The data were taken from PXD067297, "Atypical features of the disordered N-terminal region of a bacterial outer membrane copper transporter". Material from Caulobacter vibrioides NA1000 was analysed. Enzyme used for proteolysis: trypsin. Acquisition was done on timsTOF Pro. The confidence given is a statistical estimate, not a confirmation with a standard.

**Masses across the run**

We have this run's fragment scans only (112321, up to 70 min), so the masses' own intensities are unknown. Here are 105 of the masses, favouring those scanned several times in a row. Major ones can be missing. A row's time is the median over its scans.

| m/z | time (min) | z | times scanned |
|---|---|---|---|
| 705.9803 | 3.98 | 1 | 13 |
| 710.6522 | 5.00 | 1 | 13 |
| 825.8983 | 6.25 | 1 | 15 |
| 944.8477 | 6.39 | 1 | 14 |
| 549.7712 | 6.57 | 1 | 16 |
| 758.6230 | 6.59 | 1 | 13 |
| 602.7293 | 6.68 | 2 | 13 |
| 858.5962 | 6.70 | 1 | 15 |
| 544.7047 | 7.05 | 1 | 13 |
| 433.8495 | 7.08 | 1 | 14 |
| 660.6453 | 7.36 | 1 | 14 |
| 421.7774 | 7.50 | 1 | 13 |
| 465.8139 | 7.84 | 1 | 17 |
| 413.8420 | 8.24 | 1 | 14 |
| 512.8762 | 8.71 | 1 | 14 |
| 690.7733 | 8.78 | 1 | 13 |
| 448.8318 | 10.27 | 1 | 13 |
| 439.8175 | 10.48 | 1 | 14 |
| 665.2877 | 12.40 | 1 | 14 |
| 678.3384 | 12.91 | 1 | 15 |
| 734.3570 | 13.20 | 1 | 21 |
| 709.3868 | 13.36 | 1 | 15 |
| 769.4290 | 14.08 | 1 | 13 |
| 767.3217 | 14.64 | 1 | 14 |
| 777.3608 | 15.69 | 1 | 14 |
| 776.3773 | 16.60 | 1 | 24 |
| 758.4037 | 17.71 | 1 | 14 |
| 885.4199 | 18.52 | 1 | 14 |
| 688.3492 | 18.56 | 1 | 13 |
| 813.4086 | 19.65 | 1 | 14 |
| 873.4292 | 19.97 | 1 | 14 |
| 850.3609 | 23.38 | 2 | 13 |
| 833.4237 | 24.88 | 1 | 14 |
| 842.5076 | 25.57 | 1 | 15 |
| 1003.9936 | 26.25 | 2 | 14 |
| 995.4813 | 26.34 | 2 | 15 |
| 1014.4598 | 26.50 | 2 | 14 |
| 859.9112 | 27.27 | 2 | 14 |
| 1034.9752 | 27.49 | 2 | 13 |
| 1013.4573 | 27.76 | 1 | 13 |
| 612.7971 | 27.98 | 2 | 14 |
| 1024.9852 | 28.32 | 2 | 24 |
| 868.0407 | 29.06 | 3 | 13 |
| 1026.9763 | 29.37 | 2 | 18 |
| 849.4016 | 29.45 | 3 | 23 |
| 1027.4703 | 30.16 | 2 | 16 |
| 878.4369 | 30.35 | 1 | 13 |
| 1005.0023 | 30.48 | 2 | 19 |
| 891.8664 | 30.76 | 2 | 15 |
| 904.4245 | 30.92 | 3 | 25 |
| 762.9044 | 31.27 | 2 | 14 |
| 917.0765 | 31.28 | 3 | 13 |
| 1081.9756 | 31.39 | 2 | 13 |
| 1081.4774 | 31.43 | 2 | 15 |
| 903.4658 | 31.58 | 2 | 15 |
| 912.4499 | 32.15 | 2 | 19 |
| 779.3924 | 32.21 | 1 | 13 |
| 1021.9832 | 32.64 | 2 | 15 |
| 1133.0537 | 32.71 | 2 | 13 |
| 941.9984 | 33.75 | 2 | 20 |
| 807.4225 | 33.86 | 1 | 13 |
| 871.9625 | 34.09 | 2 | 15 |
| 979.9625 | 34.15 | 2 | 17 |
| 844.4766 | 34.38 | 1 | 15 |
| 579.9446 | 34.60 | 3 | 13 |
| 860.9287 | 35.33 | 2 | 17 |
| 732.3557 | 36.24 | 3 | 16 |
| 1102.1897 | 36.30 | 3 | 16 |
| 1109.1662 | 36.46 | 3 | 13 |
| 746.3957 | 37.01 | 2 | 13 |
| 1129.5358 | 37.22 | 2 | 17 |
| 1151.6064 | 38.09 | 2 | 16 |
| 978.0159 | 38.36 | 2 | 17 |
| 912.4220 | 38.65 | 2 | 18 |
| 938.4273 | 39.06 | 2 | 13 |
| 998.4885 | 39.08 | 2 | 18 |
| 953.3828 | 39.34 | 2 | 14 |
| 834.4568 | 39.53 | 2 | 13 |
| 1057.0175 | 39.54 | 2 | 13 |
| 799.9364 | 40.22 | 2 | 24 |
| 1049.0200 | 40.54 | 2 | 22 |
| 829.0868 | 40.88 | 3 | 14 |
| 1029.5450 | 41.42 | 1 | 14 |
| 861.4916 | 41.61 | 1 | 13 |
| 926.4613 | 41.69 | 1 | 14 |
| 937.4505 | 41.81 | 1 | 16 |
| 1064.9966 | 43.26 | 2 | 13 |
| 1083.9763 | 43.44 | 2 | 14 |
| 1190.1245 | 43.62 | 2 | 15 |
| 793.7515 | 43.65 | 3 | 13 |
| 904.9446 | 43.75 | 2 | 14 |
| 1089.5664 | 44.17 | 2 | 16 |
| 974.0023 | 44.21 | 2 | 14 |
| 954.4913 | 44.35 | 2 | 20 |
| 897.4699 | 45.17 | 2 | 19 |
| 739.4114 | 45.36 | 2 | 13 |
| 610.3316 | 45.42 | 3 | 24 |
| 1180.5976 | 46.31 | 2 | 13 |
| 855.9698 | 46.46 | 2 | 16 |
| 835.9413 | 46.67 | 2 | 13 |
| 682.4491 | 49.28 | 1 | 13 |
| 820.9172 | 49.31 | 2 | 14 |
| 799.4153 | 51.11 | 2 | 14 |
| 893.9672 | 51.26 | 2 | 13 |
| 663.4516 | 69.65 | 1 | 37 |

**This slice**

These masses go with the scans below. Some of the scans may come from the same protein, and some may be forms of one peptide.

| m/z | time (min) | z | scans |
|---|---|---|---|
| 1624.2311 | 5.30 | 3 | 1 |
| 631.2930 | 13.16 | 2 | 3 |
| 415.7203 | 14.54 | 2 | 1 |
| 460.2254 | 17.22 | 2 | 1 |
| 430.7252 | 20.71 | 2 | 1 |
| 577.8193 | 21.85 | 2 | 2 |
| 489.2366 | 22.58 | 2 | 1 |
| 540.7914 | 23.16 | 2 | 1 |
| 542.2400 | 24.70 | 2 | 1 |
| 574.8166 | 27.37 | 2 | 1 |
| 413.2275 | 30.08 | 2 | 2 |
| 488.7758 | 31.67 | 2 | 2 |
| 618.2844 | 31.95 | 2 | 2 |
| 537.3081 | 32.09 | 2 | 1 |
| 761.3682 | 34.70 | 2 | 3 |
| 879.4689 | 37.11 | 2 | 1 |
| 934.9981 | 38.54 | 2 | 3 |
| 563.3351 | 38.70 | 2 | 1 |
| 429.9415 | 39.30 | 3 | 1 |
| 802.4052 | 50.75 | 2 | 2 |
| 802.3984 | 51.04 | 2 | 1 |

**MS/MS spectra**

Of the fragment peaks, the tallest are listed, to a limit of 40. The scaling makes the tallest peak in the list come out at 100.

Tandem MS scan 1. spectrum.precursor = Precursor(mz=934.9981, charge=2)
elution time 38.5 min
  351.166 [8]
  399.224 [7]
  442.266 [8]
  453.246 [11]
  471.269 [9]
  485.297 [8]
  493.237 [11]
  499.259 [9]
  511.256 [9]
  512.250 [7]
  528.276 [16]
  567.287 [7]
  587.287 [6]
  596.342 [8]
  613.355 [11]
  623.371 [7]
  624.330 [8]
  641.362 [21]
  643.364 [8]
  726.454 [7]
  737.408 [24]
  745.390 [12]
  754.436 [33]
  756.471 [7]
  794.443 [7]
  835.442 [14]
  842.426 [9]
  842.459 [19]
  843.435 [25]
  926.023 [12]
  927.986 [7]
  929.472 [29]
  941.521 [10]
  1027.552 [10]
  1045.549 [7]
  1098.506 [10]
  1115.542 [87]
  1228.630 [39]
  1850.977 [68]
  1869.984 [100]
Possible sequences:
* QAALSGLLGESPNAAAAATR | 0.90
Fragment annotation: {"453.25": "b5-18", "471.27": "y5-18", "511.26": "b6-17", "528.28": "b6", "624.33": "b7-17", "641.36": "b7", "726.45": "a8", "737.41": "b8-17", "745.39": "y8", "754.44": "b8", "794.44": "b9-17", "835.44": "y18^2", "842.46": "y9", "929.47": "y10", "1027.55": "b11", "1098.51": "y12-17", "1115.54": "y12", "1228.63": "y13"}

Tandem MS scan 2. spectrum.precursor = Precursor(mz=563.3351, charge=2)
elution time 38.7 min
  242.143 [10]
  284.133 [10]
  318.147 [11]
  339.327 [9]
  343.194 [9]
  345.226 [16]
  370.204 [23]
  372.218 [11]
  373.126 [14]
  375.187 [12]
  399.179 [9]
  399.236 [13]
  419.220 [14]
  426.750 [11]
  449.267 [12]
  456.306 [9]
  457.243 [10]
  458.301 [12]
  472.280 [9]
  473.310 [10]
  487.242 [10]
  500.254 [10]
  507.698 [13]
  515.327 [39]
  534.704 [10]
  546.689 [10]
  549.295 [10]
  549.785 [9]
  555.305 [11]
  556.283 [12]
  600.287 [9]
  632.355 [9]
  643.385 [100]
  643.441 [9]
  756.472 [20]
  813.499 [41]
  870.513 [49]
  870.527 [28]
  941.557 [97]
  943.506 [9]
Possible sequences:
* ALAGGLQGLGLR | 0.99
Fragment annotation: {"345.23": "y3", "370.20": "b5", "458.30": "y4", "515.33": "y5", "643.39": "y6", "756.47": "y7", "813.50": "y8", "870.51": "y9", "941.56": "y10"}

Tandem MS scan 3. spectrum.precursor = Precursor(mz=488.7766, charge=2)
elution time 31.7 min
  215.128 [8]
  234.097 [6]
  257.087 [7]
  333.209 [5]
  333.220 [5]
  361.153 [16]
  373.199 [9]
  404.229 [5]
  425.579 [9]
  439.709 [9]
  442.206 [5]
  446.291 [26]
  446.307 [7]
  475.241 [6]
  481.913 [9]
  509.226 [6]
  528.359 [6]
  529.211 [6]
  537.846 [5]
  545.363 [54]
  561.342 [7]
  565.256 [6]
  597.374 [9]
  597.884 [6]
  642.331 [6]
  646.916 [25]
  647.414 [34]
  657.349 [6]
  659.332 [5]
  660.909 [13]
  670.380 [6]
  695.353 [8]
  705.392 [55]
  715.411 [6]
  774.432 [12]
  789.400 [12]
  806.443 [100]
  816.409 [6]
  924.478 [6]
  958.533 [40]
Possible sequences:
* GLTC[Carbamidomethyl]VLSVK | 0.99
Fragment annotation: {"333.21": "y3", "361.15": "TC[Carbamidomethyl]V internal", "446.29": "y4", "545.36": "y5", "705.39": "y6", "789.40": "y7-17", "806.44": "y7"}

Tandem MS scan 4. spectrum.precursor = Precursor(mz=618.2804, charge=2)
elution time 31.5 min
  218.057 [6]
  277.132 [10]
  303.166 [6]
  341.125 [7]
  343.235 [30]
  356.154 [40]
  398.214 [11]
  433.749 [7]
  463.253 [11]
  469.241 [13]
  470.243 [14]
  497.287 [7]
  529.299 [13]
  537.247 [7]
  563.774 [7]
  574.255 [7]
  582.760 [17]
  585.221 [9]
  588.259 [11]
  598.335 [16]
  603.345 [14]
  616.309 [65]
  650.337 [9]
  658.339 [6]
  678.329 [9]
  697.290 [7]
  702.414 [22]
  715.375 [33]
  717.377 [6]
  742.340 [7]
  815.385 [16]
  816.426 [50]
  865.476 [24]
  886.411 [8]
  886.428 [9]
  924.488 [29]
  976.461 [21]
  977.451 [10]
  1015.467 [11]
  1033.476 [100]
Possible sequences:
* AMGC[Carbamidomethyl]TVFIHAE | 0.99
Fragment annotation: {"218.06": "GC[Carbamidomethyl] internal", "356.15": "y3", "469.24": "y4", "497.29": "VFIH internal", "582.76": "y10^2", "616.31": "y5", "715.38": "y6", "816.43": "y7", "976.46": "y8", "1015.47": "y9-18", "1033.48": "y9"}

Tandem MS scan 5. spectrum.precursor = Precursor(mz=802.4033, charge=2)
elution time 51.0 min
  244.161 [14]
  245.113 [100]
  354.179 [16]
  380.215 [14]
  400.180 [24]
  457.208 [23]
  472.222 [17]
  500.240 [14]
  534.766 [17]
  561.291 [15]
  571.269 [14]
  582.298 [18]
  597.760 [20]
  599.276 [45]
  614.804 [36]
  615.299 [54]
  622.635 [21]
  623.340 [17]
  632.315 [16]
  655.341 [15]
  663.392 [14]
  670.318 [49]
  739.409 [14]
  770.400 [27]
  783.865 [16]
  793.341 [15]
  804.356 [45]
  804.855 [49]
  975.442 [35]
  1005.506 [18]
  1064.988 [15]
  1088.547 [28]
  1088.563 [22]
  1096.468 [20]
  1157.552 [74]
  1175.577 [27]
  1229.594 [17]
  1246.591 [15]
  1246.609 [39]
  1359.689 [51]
Possible sequences:
* AAADAAQATGFLSALPE | 0.99
Fragment annotation: {"245.11": "y2", "400.18": "b5", "599.28": "b7", "670.32": "b8", "975.44": "b11", "1005.51": "y10", "1088.55": "b12", "1157.55": "b13-18", "1175.58": "b13", "1229.59": "b14-17", "1246.61": "b14", "1359.69": "b15"}

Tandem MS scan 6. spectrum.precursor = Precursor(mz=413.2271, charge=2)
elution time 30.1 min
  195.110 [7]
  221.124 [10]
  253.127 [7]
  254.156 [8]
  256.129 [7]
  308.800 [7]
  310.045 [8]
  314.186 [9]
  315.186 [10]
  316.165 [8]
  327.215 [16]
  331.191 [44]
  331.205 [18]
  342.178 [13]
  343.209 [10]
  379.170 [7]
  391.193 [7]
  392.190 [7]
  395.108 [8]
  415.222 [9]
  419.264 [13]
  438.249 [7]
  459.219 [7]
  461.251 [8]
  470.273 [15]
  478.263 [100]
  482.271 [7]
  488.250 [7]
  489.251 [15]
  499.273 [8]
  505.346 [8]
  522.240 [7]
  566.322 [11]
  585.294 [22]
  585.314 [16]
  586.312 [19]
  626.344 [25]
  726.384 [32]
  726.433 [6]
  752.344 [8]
Possible sequences:
* VTFFPSK | 0.85
Fragment annotation: {"331.19": "y3", "478.26": "y4", "726.38": "y6"}

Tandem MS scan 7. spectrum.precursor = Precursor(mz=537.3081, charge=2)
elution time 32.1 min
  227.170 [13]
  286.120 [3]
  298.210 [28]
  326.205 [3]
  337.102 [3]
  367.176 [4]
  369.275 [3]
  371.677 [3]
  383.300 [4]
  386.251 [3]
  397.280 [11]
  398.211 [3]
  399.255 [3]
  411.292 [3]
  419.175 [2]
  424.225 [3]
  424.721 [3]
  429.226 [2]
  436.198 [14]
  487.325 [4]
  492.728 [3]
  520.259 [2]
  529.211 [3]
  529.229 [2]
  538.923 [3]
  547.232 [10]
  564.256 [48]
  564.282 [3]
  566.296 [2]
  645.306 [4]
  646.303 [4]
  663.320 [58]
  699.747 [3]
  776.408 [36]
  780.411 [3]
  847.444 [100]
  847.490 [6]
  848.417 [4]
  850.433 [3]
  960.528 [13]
Possible sequences:
* LLALVQTC[Carbamidomethyl]R | 0.99
Fragment annotation: {"298.21": "b3", "383.30": "a4", "397.28": "LALV internal", "411.29": "b4", "419.18": "y3-17", "424.23": "y7^2", "436.20": "y3", "547.23": "y4-17", "564.26": "y4", "645.31": "y5-18", "646.30": "y5-17", "663.32": "y5", "776.41": "y6", "847.44": "y7", "960.53": "y8"}

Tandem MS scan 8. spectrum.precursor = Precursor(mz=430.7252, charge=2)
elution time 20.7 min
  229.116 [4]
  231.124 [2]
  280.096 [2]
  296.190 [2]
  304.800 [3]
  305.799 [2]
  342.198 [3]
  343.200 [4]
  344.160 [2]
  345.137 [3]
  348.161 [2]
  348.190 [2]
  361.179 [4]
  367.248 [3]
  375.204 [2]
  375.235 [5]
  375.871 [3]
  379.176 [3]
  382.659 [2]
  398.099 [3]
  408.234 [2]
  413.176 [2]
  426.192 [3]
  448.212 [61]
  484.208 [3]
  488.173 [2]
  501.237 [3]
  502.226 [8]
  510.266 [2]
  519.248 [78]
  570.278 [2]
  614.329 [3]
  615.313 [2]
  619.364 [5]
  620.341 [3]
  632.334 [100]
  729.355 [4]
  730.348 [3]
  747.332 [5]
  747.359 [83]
Possible sequences:
* LDLASGER | 0.99
Fragment annotation: {"229.12": "b2", "342.20": "b3", "344.16": "y3-17", "345.14": "ASGE internal", "361.18": "y3", "448.21": "y4", "501.24": "y5-18", "502.23": "y5-17", "519.25": "y5", "614.33": "y6-18", "615.31": "y6-17", "632.33": "y6", "729.36": "y7-18", "747.36": "y7"}

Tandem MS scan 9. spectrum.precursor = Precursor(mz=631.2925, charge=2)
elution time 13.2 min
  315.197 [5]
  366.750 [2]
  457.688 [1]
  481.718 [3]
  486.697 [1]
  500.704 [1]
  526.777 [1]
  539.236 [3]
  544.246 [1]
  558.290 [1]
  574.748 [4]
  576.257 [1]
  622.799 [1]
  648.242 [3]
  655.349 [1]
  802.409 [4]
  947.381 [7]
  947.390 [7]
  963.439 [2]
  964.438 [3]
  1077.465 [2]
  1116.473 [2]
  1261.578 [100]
Possible sequences:
* LADC[Carbamidomethyl]SERDPAK | 0.99
Fragment annotation: {"315.20": "y3", "481.72": "y8^2", "539.24": "y9^2", "574.75": "y10^2", "802.41": "y7", "947.39": "b8", "1077.47": "y9", "1261.58": "p"}

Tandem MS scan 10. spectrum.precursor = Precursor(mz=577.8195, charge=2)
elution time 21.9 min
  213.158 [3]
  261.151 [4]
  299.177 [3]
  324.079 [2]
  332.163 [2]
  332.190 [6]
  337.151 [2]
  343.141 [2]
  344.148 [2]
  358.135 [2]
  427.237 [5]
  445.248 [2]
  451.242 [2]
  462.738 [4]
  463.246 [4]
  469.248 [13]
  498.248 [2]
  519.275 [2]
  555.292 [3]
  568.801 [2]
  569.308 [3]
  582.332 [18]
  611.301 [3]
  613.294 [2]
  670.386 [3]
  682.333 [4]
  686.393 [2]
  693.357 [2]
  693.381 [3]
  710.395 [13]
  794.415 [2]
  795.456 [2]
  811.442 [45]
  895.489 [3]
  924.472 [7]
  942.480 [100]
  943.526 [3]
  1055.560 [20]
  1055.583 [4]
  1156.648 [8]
Possible sequences:
* VIMTQLHAGGK | 0.99
Fragment annotation: {"213.16": "b2", "261.15": "y3", "332.19": "y4", "427.24": "b4-18", "445.25": "b4", "462.74": "y9-18^2", "469.25": "y5", "519.28": "y10-18^2", "555.29": "b5-18", "569.31": "p-17^2", "582.33": "y6", "686.39": "b6", "693.36": "y7-17", "710.40": "y7", "794.42": "y8-17", "811.44": "y8", "924.47": "y9-18", "942.48": "y9", "1055.56": "y10"}

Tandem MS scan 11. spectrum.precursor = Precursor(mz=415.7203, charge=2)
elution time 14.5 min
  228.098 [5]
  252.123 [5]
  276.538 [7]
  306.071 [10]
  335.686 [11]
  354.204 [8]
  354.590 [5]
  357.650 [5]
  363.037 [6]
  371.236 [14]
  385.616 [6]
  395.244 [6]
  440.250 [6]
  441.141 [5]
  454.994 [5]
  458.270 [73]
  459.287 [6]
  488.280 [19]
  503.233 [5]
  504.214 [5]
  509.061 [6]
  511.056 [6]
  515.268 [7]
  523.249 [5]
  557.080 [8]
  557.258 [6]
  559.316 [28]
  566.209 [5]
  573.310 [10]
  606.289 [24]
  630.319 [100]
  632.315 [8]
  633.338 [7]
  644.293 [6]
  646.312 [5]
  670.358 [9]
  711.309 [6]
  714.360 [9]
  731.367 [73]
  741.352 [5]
Possible sequences:
* VTGDSPVR | 0.99
Fragment annotation: {"371.24": "y3", "458.27": "y4", "557.26": "b6", "573.31": "y5", "630.32": "y6", "731.37": "y7"}

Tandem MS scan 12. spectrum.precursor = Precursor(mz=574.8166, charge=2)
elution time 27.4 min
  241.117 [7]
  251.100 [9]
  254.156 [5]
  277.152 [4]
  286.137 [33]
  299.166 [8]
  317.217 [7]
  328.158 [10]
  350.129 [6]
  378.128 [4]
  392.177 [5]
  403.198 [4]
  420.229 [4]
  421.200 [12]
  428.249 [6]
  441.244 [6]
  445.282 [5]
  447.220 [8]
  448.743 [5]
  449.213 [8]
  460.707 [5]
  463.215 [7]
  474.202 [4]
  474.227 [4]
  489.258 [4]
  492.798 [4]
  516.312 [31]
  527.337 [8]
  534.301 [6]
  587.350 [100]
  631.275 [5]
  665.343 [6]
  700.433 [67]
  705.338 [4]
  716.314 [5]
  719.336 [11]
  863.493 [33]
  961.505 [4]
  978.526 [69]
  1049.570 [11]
Possible sequences:
* VADYIAAQGLK | 0.99
Fragment annotation: {"277.15": "YI internal", "286.14": "b3", "317.22": "y3", "328.16": "AAQG internal", "392.18": "DYI internal", "428.25": "y4-17", "445.28": "y4", "463.22": "ADYI internal", "516.31": "y5", "587.35": "y6", "700.43": "y7", "863.49": "y8", "961.51": "y9-17", "978.53": "y9", "1049.57": "y10"}

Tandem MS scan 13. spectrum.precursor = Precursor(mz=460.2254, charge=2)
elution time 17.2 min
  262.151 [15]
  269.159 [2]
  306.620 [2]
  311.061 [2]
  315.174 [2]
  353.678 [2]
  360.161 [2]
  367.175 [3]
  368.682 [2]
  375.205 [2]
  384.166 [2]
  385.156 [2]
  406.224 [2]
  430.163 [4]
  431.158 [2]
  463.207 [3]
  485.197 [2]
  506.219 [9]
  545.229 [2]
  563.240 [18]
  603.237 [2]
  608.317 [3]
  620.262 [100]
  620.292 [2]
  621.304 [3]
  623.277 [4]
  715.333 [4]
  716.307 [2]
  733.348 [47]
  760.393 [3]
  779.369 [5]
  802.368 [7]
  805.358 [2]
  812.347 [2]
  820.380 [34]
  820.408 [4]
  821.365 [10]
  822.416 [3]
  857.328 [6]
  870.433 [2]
Possible sequences:
* VSLGGEDSR | 0.99
Fragment annotation: {"262.15": "y2", "367.18": "y7^2", "506.22": "y4", "545.23": "y5-18", "563.24": "y5", "603.24": "y6-17", "620.26": "y6", "715.33": "y7-18", "733.35": "y7", "802.37": "y8-18", "820.38": "y8"}

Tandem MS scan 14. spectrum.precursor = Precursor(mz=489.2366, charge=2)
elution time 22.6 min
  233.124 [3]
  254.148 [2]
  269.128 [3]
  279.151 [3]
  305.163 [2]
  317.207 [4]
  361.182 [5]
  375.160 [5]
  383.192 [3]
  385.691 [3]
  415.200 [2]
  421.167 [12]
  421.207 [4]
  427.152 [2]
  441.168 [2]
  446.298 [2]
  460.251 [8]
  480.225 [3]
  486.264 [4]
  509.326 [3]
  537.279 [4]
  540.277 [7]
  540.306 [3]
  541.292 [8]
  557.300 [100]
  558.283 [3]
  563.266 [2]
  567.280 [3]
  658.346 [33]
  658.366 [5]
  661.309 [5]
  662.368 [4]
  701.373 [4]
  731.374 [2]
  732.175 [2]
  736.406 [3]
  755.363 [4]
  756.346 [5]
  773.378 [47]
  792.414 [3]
Possible sequences:
* GFDTPVGER | 0.99
Fragment annotation: {"254.15": "PVG internal", "279.15": "y5^2", "361.18": "y3", "383.19": "PVGE internal", "421.17": "b4", "460.25": "y4", "480.23": "p-18^2", "540.28": "y5-17", "557.30": "y5", "658.35": "y6", "755.36": "y7-18", "756.35": "y7-17", "773.38": "y7"}

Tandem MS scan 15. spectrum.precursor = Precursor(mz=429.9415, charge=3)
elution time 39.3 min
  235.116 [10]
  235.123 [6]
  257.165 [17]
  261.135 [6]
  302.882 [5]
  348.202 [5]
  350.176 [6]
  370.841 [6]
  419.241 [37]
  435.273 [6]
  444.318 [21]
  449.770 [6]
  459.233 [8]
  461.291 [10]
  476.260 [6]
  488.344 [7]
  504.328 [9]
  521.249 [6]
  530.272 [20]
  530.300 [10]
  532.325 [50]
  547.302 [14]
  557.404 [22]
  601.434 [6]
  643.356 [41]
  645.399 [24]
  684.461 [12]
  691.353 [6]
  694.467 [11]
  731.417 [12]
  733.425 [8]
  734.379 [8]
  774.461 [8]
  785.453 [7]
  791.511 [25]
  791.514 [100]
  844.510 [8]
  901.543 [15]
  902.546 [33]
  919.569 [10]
Possible sequences:
* IAALQPHLALLK | 0.90
Fragment annotation: {"348.20": "PHL internal", "419.24": "PHLA internal", "435.27": "HLAL internal", "444.32": "y4", "476.26": "LQPH internal", "532.33": "PHLAL internal", "557.40": "y5", "694.47": "y6", "731.42": "b7", "791.51": "y7", "844.51": "b8", "902.55": "y8-17", "919.57": "y8"}

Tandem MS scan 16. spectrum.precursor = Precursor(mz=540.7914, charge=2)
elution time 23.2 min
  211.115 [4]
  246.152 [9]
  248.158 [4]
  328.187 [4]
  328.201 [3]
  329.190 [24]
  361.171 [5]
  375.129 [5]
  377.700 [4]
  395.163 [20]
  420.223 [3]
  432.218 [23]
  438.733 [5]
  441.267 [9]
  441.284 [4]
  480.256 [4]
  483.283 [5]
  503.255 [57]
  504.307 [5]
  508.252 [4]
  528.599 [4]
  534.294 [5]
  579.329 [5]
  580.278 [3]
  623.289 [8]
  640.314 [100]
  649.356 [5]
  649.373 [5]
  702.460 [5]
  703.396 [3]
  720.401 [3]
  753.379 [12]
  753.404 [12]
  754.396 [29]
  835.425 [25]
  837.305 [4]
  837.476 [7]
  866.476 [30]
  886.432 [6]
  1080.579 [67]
Possible sequences:
* DVLLHAADAR | 0.99
Fragment annotation: {"246.15": "y2", "328.19": "b3", "395.16": "HAAD internal", "432.22": "y4", "441.27": "b4", "483.28": "y9^2", "503.26": "y5", "623.29": "y6-17", "640.31": "y6", "649.37": "b6", "720.40": "b7", "753.40": "y7", "835.43": "b8", "866.48": "y8", "1080.58": "p"}

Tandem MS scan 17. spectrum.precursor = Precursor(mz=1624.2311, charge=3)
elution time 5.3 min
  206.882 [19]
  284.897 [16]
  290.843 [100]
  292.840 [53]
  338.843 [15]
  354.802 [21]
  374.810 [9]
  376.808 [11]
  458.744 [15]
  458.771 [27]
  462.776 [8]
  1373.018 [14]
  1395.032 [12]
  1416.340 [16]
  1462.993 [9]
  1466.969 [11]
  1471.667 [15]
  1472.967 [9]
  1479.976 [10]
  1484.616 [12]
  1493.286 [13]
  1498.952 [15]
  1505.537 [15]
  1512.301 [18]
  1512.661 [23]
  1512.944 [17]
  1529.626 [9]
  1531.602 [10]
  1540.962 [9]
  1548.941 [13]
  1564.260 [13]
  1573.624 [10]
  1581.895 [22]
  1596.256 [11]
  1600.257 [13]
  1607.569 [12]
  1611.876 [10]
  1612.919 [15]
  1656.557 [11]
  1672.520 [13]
Possible sequences: none found

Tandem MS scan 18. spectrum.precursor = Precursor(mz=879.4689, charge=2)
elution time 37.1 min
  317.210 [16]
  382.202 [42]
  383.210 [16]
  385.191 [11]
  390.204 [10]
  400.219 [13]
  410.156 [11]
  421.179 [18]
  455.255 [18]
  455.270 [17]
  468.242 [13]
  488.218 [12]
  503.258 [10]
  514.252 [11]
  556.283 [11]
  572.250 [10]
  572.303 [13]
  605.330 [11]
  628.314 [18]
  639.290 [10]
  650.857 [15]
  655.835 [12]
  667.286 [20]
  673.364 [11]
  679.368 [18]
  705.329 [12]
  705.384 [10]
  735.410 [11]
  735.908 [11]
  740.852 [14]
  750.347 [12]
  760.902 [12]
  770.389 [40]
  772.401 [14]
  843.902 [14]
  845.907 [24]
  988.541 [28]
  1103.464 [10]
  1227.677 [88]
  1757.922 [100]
Possible sequences:
* AMSLGAPAAPVSPQYGLK | 0.60
Fragment annotation: {"385.19": "b4-18", "628.31": "b7", "770.39": "b9", "988.54": "y9", "1227.68": "y12", "1757.92": "p"}

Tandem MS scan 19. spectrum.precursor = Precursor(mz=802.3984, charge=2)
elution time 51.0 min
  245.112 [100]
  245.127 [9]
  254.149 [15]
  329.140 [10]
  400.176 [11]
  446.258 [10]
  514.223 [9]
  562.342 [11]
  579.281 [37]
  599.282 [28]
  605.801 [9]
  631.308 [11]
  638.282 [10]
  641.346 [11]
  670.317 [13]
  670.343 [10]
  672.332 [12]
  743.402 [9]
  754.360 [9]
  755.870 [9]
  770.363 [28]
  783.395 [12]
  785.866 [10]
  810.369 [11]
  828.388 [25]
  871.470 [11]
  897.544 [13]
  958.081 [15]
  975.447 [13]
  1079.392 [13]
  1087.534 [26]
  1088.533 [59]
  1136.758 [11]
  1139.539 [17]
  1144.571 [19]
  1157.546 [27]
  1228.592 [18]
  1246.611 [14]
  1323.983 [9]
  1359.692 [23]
The same precursor as scan 5 and at about the same time. The peaks in common include that scan's b5, b7, b8, b11, b12, b14, b15 and y2.
Possible sequences:
* AAADAAQATGFLSALPE | 0.99
Fragment annotation: {"245.11": "y2", "329.14": "b4", "400.18": "b5", "599.28": "b7", "670.32": "b8", "810.37": "b10-18", "828.39": "b10", "975.45": "b11", "1088.53": "b12", "1157.55": "b13-18", "1228.59": "b14-18", "1246.61": "b14", "1359.69": "b15"}

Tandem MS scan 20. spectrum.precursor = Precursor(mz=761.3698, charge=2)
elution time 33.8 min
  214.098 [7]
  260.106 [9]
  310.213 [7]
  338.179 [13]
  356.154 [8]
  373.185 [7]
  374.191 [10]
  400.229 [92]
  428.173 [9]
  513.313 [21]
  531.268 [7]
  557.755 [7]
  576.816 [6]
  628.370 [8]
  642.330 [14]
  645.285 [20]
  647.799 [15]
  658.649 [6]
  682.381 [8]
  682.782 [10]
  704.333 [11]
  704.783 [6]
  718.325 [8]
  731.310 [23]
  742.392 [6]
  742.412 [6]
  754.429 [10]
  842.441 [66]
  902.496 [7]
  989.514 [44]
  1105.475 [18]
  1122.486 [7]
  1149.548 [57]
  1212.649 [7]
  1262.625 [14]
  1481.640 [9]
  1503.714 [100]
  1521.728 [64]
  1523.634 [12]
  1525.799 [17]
Possible sequences:
* QMLC[Carbamidomethyl]FTNNIPQR | 0.99
Fragment annotation: {"260.11": "b2", "373.19": "b3", "400.23": "y3", "513.31": "y4", "842.44": "y7", "989.51": "y8", "1105.48": "b9-17", "1122.49": "b9", "1149.55": "y9", "1262.63": "y10", "1521.73": "p"}

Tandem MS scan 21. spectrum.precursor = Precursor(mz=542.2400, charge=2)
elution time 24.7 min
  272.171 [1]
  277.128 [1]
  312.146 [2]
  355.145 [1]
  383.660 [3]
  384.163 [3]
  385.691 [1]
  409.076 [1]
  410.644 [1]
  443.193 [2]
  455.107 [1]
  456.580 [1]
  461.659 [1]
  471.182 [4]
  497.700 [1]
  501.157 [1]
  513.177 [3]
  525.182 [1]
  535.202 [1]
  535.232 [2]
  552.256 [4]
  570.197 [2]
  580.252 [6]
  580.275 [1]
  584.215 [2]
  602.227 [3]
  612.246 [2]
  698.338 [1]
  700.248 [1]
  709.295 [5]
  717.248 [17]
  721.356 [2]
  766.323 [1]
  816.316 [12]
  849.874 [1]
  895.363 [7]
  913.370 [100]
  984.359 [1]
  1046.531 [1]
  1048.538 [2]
Possible sequences:
* GIPVDMHEGE | 0.99
Fragment annotation: {"443.19": "PVDM internal", "471.18": "y4", "513.18": "DMHE internal", "580.25": "PVDMH internal", "584.22": "y5-18", "602.23": "y5", "709.30": "PVDMHE internal", "717.25": "y6", "816.32": "y7", "895.36": "y8-18", "913.37": "y8"}

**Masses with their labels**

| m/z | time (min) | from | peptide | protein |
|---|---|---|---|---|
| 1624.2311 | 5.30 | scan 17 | unknown | - |
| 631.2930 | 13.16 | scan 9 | LADC[Carbamidomethyl]SERDPAK | gyrB |
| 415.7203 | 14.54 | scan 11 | VTGDSPVR | gyrB |
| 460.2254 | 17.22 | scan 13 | VSLGGEDSR | gyrB |
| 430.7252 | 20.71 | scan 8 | LDLASGER | gyrB |
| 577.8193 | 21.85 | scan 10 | VIMTQLHAGGK | gyrB |
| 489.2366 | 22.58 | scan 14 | GFDTPVGER | Multidrug/protein/lipid ABC transporter family, ATP-binding and permease protein (A0A0H3CD50) |
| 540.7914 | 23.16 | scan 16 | DVLLHAADAR | gyrB |
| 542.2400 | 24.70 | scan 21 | GIPVDMHEGE | gyrB |
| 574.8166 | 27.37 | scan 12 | VADYIAAQGLK | iolE |
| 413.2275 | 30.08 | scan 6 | VTFFPSK | gyrB |
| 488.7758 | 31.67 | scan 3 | GLTC[Carbamidomethyl]VLSVK | gyrB |
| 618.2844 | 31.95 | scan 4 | AMGC[Carbamidomethyl]TVFIHAE | iolE |
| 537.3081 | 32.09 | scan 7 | LLALVQTC[Carbamidomethyl]R | gyrB |
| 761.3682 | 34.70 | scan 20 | QMLC[Carbamidomethyl]FTNNIPQR | gyrB |
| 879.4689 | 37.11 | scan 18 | AMSLGAPAAPVSPQYGLK (uncertain) | Feruloyl-CoA synthetase (A0A0H3C4G9), if the peptide is right |
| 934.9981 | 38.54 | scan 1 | QAALSGLLGESPNAAAAATR | gyrB |
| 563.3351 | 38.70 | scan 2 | ALAGGLQGLGLR | Feruloyl-CoA synthetase (A0A0H3C4G9) |
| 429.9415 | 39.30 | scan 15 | IAALQPHLALLK | iolE |
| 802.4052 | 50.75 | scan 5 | AAADAAQATGFLSALPE | Multidrug/protein/lipid ABC transporter family, ATP-binding and permease protein (A0A0H3CD50) |
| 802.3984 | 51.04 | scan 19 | AAADAAQATGFLSALPE | Multidrug/protein/lipid ABC transporter family, ATP-binding and permease protein (A0A0H3CD50) |

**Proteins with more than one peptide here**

- Scans 1, 3, 6, 7, 8, 9, 10, 11, 13, 16, 20 and 21: 12 peptides of DNA gyrase subunit B (gyrB, B8GXQ0). These scans cover residues 82-91, 98-108, 161-168, 183-189, 282-293, 325-333, 335-343, 424-434, 583-590, 596-604, 624-643 and 681-690 of its 805 residues.
- Scans 4, 12 and 15: 3 peptides of Myo-inositol catabolism protein IolE (iolE, A0A0H3C7Q5). These scans cover residues 83-105 and 139-149 of its 299 residues.
- Scans 5, 14 and 19: 2 peptides of Multidrug/protein/lipid ABC transporter family, ATP-binding and permease protein (CCNA_03383, A0A0H3CD50). These scans cover residues 484-509 of its 617 residues.